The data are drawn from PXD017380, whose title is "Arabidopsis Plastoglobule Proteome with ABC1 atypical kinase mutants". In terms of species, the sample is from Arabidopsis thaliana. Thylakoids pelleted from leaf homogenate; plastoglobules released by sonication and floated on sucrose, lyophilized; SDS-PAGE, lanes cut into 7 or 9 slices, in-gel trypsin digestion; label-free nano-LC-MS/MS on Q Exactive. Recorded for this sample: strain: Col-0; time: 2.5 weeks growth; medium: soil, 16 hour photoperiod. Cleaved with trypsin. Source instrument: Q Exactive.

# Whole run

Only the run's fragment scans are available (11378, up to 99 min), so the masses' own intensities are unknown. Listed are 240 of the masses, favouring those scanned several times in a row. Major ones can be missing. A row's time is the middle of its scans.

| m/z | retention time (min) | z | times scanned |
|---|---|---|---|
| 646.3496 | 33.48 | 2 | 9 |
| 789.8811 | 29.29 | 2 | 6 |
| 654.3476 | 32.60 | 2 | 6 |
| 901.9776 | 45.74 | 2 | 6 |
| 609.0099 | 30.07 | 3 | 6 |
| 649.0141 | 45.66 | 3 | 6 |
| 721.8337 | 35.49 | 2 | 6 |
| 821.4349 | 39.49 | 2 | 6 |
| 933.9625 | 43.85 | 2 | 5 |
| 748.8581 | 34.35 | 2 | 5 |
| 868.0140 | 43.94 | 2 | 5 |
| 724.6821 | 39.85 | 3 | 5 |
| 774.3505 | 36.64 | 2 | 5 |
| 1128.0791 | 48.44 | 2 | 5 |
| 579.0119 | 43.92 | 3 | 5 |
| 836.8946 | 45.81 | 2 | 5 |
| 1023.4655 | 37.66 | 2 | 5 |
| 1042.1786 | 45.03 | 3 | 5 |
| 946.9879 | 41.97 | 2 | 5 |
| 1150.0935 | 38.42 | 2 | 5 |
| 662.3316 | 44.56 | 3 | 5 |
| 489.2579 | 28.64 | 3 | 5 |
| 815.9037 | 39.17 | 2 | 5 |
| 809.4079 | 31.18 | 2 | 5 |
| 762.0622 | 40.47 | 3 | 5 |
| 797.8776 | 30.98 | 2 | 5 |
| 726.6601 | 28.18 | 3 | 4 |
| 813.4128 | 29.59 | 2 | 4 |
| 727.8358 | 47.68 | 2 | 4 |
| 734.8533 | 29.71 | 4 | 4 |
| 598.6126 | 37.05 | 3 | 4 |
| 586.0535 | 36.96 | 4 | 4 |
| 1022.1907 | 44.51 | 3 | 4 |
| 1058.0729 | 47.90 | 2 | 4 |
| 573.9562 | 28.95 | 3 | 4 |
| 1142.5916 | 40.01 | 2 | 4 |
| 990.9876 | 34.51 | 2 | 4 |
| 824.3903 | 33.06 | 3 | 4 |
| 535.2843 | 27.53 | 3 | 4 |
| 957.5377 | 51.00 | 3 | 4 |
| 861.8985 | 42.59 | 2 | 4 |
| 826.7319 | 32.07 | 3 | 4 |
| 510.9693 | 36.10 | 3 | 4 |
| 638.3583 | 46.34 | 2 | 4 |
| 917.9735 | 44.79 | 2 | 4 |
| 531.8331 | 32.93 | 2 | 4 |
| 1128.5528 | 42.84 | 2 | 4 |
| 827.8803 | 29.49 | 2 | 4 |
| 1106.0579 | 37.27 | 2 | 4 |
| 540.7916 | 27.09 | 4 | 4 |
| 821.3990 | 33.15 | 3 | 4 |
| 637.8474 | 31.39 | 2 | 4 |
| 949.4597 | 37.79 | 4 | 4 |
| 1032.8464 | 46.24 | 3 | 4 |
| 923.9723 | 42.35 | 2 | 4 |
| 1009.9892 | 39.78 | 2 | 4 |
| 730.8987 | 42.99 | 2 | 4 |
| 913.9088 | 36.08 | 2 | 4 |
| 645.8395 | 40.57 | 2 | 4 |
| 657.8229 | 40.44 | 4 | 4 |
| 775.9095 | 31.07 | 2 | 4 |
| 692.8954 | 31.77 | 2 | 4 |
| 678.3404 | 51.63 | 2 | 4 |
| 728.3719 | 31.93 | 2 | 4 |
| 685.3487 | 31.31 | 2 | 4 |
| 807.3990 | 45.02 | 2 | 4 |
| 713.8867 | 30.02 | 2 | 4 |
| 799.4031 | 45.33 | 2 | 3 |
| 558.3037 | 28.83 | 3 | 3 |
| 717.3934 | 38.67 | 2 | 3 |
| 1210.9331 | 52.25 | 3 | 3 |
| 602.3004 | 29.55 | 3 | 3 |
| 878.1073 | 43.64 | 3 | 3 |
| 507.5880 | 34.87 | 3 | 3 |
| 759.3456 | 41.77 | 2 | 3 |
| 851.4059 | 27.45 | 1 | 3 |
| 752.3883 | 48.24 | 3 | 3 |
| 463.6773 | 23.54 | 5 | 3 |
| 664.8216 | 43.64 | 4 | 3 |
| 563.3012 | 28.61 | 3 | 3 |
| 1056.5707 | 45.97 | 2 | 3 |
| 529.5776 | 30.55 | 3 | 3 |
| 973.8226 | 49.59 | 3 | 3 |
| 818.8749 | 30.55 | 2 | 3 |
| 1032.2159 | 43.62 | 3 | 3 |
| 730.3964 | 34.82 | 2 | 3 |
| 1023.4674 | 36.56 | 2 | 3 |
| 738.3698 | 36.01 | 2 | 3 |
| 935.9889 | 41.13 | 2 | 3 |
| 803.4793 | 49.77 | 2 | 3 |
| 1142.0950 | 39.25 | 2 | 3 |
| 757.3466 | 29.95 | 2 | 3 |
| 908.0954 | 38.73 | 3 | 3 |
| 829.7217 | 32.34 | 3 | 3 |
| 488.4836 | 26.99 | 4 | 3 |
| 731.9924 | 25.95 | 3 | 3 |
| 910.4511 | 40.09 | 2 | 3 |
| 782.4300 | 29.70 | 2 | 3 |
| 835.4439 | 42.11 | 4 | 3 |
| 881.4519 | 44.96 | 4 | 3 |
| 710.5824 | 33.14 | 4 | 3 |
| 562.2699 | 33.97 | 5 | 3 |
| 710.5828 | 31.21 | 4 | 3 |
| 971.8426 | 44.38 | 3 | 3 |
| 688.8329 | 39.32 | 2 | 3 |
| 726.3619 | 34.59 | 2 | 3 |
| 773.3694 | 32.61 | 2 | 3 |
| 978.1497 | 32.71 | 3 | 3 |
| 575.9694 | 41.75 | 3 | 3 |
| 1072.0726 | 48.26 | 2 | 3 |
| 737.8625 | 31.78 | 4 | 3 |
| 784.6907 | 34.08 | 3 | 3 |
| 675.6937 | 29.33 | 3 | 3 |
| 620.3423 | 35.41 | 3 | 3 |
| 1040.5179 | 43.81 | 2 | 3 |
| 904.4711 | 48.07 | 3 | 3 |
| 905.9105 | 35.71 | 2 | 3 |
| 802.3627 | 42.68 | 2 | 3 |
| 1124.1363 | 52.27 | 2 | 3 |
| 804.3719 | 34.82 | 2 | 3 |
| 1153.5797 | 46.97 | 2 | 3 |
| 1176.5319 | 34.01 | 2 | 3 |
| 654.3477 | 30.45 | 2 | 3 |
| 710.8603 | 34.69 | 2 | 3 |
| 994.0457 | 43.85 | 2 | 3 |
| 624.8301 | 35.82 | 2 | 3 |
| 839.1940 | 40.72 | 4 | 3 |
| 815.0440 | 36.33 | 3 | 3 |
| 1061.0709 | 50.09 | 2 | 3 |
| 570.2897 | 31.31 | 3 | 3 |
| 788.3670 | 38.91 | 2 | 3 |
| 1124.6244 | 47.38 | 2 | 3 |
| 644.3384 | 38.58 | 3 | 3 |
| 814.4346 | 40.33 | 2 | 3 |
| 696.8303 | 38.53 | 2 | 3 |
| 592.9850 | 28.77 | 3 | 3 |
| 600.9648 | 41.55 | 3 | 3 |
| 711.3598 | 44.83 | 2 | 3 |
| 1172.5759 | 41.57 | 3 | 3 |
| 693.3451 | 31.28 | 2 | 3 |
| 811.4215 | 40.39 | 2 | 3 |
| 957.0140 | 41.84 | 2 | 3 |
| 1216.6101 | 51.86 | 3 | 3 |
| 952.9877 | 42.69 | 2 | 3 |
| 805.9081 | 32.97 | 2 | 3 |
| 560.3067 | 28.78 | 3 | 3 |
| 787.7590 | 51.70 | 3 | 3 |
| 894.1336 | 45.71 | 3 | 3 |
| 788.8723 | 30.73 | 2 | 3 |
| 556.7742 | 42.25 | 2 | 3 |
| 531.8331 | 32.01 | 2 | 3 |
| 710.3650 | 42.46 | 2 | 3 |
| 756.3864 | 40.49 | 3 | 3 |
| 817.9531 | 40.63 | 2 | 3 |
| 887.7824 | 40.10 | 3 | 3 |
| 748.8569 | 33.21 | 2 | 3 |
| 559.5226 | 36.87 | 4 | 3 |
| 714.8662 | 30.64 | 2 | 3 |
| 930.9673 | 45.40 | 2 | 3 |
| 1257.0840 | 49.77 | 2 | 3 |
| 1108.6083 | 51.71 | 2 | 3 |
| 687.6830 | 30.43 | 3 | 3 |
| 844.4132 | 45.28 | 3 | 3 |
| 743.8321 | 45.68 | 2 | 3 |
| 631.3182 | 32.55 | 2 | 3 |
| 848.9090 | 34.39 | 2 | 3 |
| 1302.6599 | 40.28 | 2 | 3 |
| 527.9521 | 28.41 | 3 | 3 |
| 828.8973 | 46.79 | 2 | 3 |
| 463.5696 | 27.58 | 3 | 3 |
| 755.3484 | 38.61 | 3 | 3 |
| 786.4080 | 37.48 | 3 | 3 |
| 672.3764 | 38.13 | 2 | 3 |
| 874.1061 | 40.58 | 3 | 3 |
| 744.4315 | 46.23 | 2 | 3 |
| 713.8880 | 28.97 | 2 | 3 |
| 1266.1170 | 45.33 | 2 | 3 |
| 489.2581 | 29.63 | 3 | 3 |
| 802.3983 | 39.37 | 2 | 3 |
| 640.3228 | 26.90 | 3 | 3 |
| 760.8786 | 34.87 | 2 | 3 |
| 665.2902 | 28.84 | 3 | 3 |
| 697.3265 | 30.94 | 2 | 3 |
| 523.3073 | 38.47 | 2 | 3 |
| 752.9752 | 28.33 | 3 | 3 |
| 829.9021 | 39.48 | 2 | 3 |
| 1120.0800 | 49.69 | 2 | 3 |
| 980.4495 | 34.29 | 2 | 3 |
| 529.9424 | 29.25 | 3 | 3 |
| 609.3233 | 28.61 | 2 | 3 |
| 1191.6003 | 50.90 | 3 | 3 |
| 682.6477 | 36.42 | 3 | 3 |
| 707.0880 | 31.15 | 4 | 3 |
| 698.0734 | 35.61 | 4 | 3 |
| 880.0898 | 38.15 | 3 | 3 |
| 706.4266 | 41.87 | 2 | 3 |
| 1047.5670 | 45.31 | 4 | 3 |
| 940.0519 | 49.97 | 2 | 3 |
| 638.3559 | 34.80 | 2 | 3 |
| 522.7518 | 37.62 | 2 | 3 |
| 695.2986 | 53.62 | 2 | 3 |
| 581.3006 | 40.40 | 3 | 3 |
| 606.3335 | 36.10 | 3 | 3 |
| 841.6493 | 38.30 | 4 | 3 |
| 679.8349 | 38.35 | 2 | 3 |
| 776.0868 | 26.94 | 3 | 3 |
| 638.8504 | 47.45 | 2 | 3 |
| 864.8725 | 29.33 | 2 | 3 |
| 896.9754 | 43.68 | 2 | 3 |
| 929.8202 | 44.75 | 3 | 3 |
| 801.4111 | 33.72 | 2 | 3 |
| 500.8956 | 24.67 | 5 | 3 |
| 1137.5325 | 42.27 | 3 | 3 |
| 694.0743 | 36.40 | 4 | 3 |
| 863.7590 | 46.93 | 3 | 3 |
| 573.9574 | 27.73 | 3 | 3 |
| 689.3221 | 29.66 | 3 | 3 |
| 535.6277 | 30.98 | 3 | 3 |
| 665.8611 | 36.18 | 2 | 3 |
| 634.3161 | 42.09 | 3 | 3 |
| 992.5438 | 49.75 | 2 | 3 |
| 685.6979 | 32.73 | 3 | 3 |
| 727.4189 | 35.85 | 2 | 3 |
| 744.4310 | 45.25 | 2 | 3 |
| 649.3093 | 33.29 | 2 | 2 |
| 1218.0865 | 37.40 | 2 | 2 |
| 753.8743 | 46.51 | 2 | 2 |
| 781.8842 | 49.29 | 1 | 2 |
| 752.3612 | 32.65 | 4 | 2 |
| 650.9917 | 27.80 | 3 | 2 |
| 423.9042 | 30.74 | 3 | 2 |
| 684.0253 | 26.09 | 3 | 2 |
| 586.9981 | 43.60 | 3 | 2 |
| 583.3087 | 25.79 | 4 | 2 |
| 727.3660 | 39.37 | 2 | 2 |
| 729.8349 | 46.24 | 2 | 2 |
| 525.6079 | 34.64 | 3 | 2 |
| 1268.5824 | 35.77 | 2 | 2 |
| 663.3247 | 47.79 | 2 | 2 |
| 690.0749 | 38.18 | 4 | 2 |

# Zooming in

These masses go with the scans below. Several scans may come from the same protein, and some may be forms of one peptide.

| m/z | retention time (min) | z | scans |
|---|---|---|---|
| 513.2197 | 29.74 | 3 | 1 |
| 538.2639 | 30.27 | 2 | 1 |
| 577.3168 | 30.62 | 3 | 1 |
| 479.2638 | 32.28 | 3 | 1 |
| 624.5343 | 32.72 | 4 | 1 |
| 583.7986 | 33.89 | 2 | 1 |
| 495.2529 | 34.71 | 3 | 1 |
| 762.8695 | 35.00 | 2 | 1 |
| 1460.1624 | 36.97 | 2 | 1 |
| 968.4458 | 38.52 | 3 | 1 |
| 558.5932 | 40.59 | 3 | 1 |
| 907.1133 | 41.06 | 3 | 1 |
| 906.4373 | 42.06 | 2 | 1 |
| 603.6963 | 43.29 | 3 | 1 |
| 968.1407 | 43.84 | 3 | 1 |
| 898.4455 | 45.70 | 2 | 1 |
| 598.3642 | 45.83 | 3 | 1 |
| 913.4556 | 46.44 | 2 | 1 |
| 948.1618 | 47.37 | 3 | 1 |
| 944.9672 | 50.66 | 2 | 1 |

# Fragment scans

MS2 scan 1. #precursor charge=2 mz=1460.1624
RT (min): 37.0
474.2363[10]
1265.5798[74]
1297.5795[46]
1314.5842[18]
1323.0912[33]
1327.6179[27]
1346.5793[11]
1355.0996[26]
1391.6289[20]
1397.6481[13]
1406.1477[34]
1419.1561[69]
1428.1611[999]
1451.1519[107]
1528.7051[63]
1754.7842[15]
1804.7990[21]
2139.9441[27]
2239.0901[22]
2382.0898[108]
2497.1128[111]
Call: LPDSFRPSSNPGTGDFEVTYVDDTM(+15.99)R
How sure: 60%
Competing matches: other, 40%
From: Plastid-lipid-associated protein 6, chloroplastic (PAP6, Q9LW57), if the peptide is right
Ion assignments: y11 (1391.6289); y23²⁺ (1297.5795); y24²⁺ (1355.0996); b15 (1528.7051); b17 (1804.7990); b22 (2382.0898); b23 (2497.1128); y11-CH4SO (1327.6179); y16-CH4SO (1754.7842); y20-CH4SO (2139.9441); y23-CH4SO²⁺ (1265.5798); y24-CH4SO²⁺ (1323.0912); y24-NH3²⁺ (1346.5793); p-CH4SO²⁺ (1428.1611); p-H2O²⁺ (1451.1519)

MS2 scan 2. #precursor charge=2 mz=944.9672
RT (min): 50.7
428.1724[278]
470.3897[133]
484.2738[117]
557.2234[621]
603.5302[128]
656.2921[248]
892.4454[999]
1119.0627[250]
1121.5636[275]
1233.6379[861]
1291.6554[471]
Call: (+27.99)-NGVEEVLDLGPLSDFEK
How sure: 40%
Competing matches: other, 60%
From: Malate dehydrogenase 1, mitochondrial (At1g53240, Q9ZP06) (or a close relative), if the peptide is right
Ion assignments: y8 (892.4454); y11 (1233.6379); b5 (557.2234); b6 (656.2921)

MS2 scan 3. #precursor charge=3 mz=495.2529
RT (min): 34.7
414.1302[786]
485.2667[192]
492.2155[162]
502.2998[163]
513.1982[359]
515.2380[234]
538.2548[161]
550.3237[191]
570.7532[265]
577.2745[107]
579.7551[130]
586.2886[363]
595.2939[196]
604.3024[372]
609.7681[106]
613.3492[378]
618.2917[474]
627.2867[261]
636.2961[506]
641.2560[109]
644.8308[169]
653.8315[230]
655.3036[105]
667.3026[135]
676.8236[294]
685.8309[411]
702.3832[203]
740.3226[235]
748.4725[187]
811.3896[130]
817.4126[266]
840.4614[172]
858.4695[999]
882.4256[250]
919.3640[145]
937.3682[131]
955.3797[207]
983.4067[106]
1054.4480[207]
Call: IVLEM(+15.99)AGVENALGK with an aluminium ion in place of three protons (+23.958 Da) (unlocalised)
How sure: 90%
From: Small ribosomal subunit protein uS5c (rps5, P93014)
Ion assignments: y5 (502.2998); y6 (655.3036); y8 (811.3896); y9 (882.4256); y10²⁺ (515.2380); y11²⁺ (579.7551); y12²⁺ (636.2961); y13²⁺ (685.8309); y5-NH3 (485.2667); y11-H2O²⁺ (570.7532); y12-CH4SO²⁺ (604.3024); y12-H2O²⁺ (627.2867); y13-CH4SO²⁺ (653.8315); y13-H2O²⁺ (676.8236)

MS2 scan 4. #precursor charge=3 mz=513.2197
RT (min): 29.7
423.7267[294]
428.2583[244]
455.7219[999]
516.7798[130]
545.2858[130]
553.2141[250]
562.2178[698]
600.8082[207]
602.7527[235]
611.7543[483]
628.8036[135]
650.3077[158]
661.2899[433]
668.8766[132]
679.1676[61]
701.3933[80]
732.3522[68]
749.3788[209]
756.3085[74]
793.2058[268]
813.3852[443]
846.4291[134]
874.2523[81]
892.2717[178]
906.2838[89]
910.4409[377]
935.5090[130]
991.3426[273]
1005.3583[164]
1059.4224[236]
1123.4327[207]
Call: SEVVGYM(+15.99)GDDNLAK, carrying an aluminium ion in place of three protons (+23.958 Da) at an undetermined site
How sure: 40%
Competing matches: other, 60%
From: Malate dehydrogenase 1, mitochondrial (At1g53240, Q9ZP06), if the peptide is right
Ion assignments: y7 (756.3085); y10 (1123.4327); y10²⁺ (562.2178); y11²⁺ (611.7543); y12²⁺ (661.2899); y10-H2O²⁺ (553.2141); y11-H2O²⁺ (602.7527)

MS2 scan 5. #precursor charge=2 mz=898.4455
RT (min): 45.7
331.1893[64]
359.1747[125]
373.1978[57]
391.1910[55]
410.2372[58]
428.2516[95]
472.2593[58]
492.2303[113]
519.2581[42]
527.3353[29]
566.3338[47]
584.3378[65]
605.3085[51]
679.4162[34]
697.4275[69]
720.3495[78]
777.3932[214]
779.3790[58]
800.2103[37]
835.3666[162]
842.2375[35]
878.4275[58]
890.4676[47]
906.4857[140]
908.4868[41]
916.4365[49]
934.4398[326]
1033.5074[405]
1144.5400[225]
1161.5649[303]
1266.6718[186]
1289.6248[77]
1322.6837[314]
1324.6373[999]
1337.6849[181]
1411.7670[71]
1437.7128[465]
Call: AVGMLYQVVDDITEDK
How sure: 99%
From: Heterodimeric geranylgeranyl pyrophosphate synthase small subunit, chloroplastic (GGR, Q39108)
Ion assignments: y4 (492.2303); y5 (605.3085); y6 (720.3495); y7 (835.3666); y8 (934.4398); y9 (1033.5074); y10 (1161.5649); y11 (1324.6373); y12 (1437.7128); b4 (359.1747); b5 (472.2593); y8-H2O (916.4365); y10-NH3 (1144.5400)

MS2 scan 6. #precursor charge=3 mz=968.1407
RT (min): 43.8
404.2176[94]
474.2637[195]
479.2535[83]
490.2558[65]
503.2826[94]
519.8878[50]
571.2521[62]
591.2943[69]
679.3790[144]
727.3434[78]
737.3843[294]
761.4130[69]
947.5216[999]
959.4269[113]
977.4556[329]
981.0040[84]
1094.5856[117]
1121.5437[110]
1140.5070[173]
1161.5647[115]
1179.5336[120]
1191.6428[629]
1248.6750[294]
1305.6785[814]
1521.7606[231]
Call: TVGSTGM(+15.99)AAGQYVDLEGGPFPLSFVQEK isolated at M+1
How sure: 90%
From: Heterodimeric geranylgeranyl pyrophosphate synthase small subunit, chloroplastic (GGR, Q39108)
Ion assignments: y3 (404.2176); y4 (503.2826); y6 (737.3843); y8 (947.5216); y8²⁺ (474.2637); y9 (1094.5856); y10 (1191.6428); y11 (1248.6750); y12 (1305.6785); b12 (1140.5070); b11-H2O (959.4269)

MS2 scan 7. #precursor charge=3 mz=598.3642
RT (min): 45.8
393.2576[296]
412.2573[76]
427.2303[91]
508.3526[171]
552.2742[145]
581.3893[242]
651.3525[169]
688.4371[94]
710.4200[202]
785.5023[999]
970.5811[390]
Call: VAILGAAGGIGQPLALLMK
How sure: 60%
Competing matches: other, 40%
From: Malate dehydrogenase 1, mitochondrial (At1g53240, Q9ZP06), if the peptide is right
Ion assignments: y6 (688.4371); y7 (785.5023); y7²⁺ (393.2576); y9 (970.5811); b9 (710.4200); PLALL internal (508.3526)

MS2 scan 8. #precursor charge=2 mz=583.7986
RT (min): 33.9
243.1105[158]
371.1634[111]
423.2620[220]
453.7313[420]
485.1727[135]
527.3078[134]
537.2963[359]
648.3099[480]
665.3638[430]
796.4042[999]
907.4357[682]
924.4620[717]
Call: EIQMQNYLK
How sure: 99%
From: Protein MET1, chloroplastic (MET1, Q94BS2)
Ion assignments: y3 (423.2620); y5 (665.3638); y6 (796.4042); y7 (924.4620); y7-NH3 (907.4357); QN internal (243.1105)

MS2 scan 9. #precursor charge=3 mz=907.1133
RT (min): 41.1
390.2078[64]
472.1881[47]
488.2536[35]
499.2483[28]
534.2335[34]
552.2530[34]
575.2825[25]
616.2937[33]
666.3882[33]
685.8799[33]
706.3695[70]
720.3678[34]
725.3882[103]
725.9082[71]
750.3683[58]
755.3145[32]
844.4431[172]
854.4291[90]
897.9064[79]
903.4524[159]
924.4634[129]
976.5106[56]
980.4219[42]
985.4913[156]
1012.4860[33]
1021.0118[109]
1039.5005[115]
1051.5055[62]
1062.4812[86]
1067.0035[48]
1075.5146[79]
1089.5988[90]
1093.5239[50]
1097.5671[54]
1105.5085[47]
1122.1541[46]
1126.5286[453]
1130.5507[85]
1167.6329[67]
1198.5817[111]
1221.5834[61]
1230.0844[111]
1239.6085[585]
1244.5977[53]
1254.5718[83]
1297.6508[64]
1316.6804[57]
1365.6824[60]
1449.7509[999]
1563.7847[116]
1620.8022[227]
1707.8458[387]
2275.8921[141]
Call: FLEASMAYVSGNPILSDEEYDKLK
How sure: 99%
From: PGR5-like protein 1B, chloroplastic (PGRL1B, Q8GYC7)
Ion assignments: y5 (666.3882); y7 (924.4634); y8 (1039.5005); y9 (1126.5286); y10 (1239.6085); y12 (1449.7509); y12²⁺ (725.3882); y13 (1563.7847); y14 (1620.8022); y15 (1707.8458); y15²⁺ (854.4291); y17²⁺ (985.4913); y18²⁺ (1021.0118); y22²⁺ (1230.0844); b3 (390.2078); b9 (1012.4860); y10-H2O (1221.5834)

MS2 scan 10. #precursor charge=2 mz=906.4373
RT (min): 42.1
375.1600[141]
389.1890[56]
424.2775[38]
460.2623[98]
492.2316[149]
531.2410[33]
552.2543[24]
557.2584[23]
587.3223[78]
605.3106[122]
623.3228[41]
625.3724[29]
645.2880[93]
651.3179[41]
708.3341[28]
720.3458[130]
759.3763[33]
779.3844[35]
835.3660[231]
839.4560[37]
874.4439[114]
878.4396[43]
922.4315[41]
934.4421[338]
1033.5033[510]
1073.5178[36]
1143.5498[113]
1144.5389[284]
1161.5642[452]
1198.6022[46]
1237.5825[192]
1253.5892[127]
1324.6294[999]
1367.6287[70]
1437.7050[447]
Compared with scan 5, this peptide measures about 15.98 Da heavier. Recurring here: that scan's y5, y6, y7, y8, y9, y10, y11 and y12.
Call: AVGM(+15.99)LYQVVDDITEDK
How sure: 90%
From: Heterodimeric geranylgeranyl pyrophosphate synthase small subunit, chloroplastic (GGR, Q39108)
Ion assignments: y4 (492.2316); y5 (605.3106); y6 (720.3458); y7 (835.3660); y8 (934.4421); y9 (1033.5033); y10 (1161.5642); y11 (1324.6294); y12 (1437.7050); b6 (651.3179); b7 (779.3844); b8 (878.4396); y10-H2O (1143.5498); y10-NH3 (1144.5389); b6-CH4SO (587.3223); a6 (623.3228); p-CH4SO²⁺ (874.4439)

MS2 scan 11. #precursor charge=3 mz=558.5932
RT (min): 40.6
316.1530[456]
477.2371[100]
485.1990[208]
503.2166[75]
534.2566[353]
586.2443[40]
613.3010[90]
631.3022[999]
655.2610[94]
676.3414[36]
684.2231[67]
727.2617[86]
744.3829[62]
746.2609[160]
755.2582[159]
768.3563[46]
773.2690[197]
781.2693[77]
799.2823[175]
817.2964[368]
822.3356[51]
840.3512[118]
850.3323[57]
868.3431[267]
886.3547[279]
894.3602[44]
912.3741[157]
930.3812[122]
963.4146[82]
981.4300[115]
Call: DGGTYIDAILPGGSADK with an aluminium ion in place of three protons (+23.958 Da); the site is not settled
How sure: 40%
Competing matches: other, 60%
From: Protein MET1, chloroplastic (MET1, Q94BS2), if the peptide is right
Ion assignments: y5 (477.2371); y6 (534.2566); y7 (631.3022); y7²⁺ (316.1530); y8 (744.3829); b7 (746.2609); b8 (817.2964); b9 (930.3812); y7-H2O (613.3010); b8-H2O (799.2823); b9-H2O (912.3741); PGGSAD internal (485.1990)

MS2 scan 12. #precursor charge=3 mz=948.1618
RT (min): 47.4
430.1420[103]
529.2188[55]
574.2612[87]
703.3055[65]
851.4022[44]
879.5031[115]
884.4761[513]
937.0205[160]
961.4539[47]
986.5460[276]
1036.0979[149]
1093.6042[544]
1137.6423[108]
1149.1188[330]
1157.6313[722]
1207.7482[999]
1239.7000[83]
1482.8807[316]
Call: EDNAVQDVVDQFFQPVKPTLGQIVR
How sure: 90%
From: Peroxisome biogenesis protein 22 (PEX22, Q9LSX7)
Ion assignments: y11 (1207.7482); y13 (1482.8807); y15²⁺ (879.5031); y16²⁺ (937.0205); y17²⁺ (986.5460); y18²⁺ (1036.0979); y19²⁺ (1093.6042); y20²⁺ (1157.6313); b5 (529.2188); y20-NH3²⁺ (1149.1188)

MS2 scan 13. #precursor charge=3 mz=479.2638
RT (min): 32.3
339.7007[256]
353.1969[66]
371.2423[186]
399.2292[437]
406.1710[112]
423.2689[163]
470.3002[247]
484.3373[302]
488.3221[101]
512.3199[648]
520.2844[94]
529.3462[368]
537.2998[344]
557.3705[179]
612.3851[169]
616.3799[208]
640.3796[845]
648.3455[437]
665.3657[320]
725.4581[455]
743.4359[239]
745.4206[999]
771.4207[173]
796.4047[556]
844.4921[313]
Call: LREIQMQNYLK
How sure: 99%
From: Protein MET1, chloroplastic (MET1, Q94BS2)
Ion assignments: y4 (537.2998); y5 (665.3657); y6 (796.4047); b4 (512.3199); b5 (640.3796); b6 (771.4207); y4-NH3 (520.2844); a3 (371.2423); a5 (612.3851); QNY internal (406.1710)

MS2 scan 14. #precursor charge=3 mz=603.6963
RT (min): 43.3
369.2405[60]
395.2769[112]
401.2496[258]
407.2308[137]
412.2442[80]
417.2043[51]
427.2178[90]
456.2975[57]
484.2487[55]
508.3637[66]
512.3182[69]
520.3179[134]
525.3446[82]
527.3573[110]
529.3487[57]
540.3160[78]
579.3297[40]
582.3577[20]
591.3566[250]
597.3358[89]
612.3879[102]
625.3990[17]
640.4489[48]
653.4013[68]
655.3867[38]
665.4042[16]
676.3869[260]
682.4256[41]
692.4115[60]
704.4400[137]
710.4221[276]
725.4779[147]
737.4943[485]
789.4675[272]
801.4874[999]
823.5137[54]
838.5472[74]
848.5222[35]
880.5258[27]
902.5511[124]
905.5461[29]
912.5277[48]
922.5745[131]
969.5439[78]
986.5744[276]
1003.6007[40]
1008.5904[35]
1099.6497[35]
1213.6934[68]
Call: VAILGAAGGIGQPLALLM(+15.99)K
How sure: 99%
From: Malate dehydrogenase 1, mitochondrial (At1g53240, Q9ZP06)
Ion assignments: y3 (407.2308); y4 (520.3179); y5 (591.3566); y6 (704.4400); y7 (801.4874); y7²⁺ (401.2496); y9 (986.5744); y10 (1099.6497); y12 (1213.6934); b6 (525.3446); b8 (653.4013); b9 (710.4221); b10 (823.5137); b11 (880.5258); b12 (1008.5904); y5-CH4SO (527.3573); y7-CH4SO (737.4943); y8-NH3 (912.5277); y9-CH4SO (922.5745); y9-NH3 (969.5439); b9-H2O (692.4115); a9 (682.4256); PLALLM(+15.99) internal (655.3867)

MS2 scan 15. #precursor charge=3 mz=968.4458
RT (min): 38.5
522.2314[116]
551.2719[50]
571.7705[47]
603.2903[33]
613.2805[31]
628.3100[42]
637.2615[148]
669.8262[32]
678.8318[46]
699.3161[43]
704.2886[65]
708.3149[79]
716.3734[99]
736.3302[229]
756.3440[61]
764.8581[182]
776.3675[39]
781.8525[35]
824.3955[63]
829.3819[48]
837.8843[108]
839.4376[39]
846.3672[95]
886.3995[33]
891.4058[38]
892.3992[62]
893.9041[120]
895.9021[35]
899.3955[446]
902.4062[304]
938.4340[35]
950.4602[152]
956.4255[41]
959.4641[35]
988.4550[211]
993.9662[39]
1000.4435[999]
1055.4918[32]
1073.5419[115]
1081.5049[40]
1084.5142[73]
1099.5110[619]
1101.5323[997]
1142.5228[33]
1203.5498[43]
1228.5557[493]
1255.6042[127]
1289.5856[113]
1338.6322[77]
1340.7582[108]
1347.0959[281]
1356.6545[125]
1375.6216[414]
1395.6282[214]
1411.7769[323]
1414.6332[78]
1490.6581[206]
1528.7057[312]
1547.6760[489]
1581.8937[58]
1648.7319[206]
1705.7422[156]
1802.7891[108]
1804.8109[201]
Call: LPDSFRPSSNPGTGDFEVTYVDDTMR
How sure: 99%
From: Plastid-lipid-associated protein 6, chloroplastic (PAP6, Q9LW57)
Ion assignments: y4 (522.2314); y5 (637.2615); y6 (736.3302); y7 (899.3955); y8 (1000.4435); y9 (1099.5110); y10 (1228.5557); y11 (1375.6216); y12 (1490.6581); y13 (1547.6760); y14 (1648.7319); y15 (1705.7422); y16 (1802.7891); y23²⁺ (1289.5856); y24²⁺ (1347.0959); y25²⁺ (1395.6282); b6 (716.3734); b10 (1101.5323); b10²⁺ (551.2719); b12 (1255.6042); b12²⁺ (628.3100); b13 (1356.6545); b13²⁺ (678.8318); b15 (1528.7057); b15²⁺ (764.8581); b17 (1804.8109); b20²⁺ (1084.5142); y9-H2O (1081.5049); b13-H2O (1338.6322); b13-H2O²⁺ (669.8262); b15-NH3²⁺ (756.3440); b16-H2O²⁺ (829.3819); b17-H2O²⁺ (893.9041); b19-H2O²⁺ (993.9662); a10 (1073.5419); PDSFR internal (603.2903)

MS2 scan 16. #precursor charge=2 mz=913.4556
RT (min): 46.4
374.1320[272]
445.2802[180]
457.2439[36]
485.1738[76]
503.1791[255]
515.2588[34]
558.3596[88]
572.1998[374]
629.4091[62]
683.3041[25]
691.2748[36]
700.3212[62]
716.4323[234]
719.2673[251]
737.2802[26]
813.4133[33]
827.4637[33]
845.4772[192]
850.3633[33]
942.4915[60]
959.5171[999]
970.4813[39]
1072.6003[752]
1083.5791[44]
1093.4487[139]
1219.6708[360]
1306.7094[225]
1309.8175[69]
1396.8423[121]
Call: QFDESFINESAINAIK
How sure: 99%
From: Protein MET1, chloroplastic (MET1, Q94BS2)
Ion assignments: y4 (445.2802); y5 (558.3596); y6 (629.4091); y7 (716.4323); y8 (845.4772); y9 (959.5171); y10 (1072.6003); y11 (1219.6708); y12 (1306.7094); y8-H2O (827.4637); y9-NH3 (942.4915); b3-NH3 (374.1320); b4-NH3 (503.1791); b6-NH3 (737.2802); b7-NH3 (850.3633); b9-NH3 (1093.4487)

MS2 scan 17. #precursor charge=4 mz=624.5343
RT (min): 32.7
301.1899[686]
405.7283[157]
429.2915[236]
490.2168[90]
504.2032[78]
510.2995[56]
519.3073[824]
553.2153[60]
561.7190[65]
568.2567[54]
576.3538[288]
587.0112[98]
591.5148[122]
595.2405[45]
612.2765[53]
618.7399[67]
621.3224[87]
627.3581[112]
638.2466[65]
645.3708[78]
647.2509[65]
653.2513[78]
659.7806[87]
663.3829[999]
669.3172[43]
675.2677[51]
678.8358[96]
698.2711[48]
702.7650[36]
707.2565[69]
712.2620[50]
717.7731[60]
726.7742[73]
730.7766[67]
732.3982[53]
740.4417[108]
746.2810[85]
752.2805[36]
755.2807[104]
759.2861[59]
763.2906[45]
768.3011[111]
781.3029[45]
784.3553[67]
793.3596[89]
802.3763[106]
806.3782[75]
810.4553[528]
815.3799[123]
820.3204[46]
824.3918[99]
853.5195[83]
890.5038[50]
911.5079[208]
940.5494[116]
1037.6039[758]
Call: unknown

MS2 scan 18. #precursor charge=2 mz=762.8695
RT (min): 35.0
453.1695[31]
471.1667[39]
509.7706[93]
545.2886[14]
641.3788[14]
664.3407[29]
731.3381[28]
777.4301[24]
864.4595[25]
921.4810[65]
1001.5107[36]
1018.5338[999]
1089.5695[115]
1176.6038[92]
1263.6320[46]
Call: SSSSSAPGSLNFDLR
How sure: 99%
From: Heterodimeric geranylgeranyl pyrophosphate synthase small subunit, chloroplastic (GGR, Q39108)
Ion assignments: y5 (664.3407); y6 (777.4301); y7 (864.4595); y8 (921.4810); y9 (1018.5338); y9²⁺ (509.7706); y10 (1089.5695); y10²⁺ (545.2886); y11 (1176.6038); y12 (1263.6320); y9-NH3 (1001.5107)

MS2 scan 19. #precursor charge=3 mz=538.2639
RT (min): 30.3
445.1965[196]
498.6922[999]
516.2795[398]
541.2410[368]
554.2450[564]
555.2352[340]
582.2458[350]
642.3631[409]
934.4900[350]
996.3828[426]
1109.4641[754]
Call: GSHYHPDSDLFLPK
How sure: 90%
From: sn-2 acyl-lipid omega-3 desaturase (ferredoxin), chloroplastic (FAD7, P46310) (or a close relative)
Ion assignments: y8 (934.4900); y9²⁺ (516.2795); b5 (582.2458); b9 (996.3828); b9²⁺ (498.6922); b10 (1109.4641); b10²⁺ (555.2352); a5 (554.2450)

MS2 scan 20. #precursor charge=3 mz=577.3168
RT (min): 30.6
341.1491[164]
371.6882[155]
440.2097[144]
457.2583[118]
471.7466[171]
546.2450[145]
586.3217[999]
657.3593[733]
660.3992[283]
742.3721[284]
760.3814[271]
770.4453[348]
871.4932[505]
Call: NKDSTITVTLAPENVK
How sure: 90%
From: Lectin-like protein At3g16530 (At3g16530, Q9LK72)
Ion assignments: y5 (586.3217); y6 (657.3593); y7 (770.4453); y8 (871.4932); b7 (760.3814); b3-NH3 (341.1491); b7-H2O (742.3721); b7-H2O²⁺ (371.6882); b9-H2O²⁺ (471.7466)

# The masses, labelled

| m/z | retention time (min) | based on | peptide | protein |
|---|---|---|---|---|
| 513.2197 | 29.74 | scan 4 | SEVVGYM(+15.99)GDDNLAK, carrying an aluminium ion in place of three protons (+23.958 Da) at an undetermined site (only a guess) | At1g53240, if the peptide is right |
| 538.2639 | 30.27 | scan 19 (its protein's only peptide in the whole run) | GSHYHPDSDLFLPK | FAD7 (or a close relative) (rests on one peptide) |
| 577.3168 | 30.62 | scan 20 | NKDSTITVTLAPENVK | At3g16530 |
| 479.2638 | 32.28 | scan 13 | LREIQMQNYLK | MET1 |
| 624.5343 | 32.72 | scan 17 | no label | - |
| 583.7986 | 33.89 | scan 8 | EIQMQNYLK | MET1 |
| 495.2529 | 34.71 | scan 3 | IVLEM(+15.99)AGVENALGK with an aluminium ion in place of three protons (+23.958 Da); the site is not settled | rps5 |
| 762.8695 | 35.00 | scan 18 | SSSSSAPGSLNFDLR | GGR |
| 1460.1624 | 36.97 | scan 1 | LPDSFRPSSNPGTGDFEVTYVDDTM(+15.99)R (uncertain) | PAP6, if the peptide is right |
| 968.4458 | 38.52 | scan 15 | LPDSFRPSSNPGTGDFEVTYVDDTMR | PAP6 |
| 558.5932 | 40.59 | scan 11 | DGGTYIDAILPGGSADK with an aluminium ion in place of three protons (+23.958 Da); the site is not settled (only a guess) | MET1, if the peptide is right |
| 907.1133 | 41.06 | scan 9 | FLEASMAYVSGNPILSDEEYDKLK | PGRL1B |
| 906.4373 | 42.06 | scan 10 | AVGM(+15.99)LYQVVDDITEDK | GGR |
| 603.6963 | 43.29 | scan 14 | VAILGAAGGIGQPLALLM(+15.99)K | At1g53240 |
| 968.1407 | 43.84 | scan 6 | TVGSTGM(+15.99)AAGQYVDLEGGPFPLSFVQEK isolated at M+1 | GGR |
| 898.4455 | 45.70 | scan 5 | AVGMLYQVVDDITEDK | GGR |
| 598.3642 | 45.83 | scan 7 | VAILGAAGGIGQPLALLMK (uncertain) | At1g53240, if the peptide is right |
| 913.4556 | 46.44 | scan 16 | QFDESFINESAINAIK | MET1 |
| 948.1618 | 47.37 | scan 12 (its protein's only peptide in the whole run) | EDNAVQDVVDQFFQPVKPTLGQIVR | PEX22 (rests on one peptide) |
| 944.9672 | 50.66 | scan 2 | (+27.99)-NGVEEVLDLGPLSDFEK (only a guess) | At1g53240 (or a close relative), if the peptide is right |

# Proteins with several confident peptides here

- Scans 5, 6, 10 and 18: 3 peptides of Heterodimeric geranylgeranyl pyrophosphate synthase small subunit, chloroplastic (GGR, Q39108). These scans cover residues 34-48, 192-219 and 252-267 of its 326 residues.
- Scans 8, 13 and 16: 3 peptides of Protein MET1, chloroplastic (MET1, Q94BS2). These scans cover residues 199-209 and 312-327 of its 335 residues. Scan 11 may belong here too.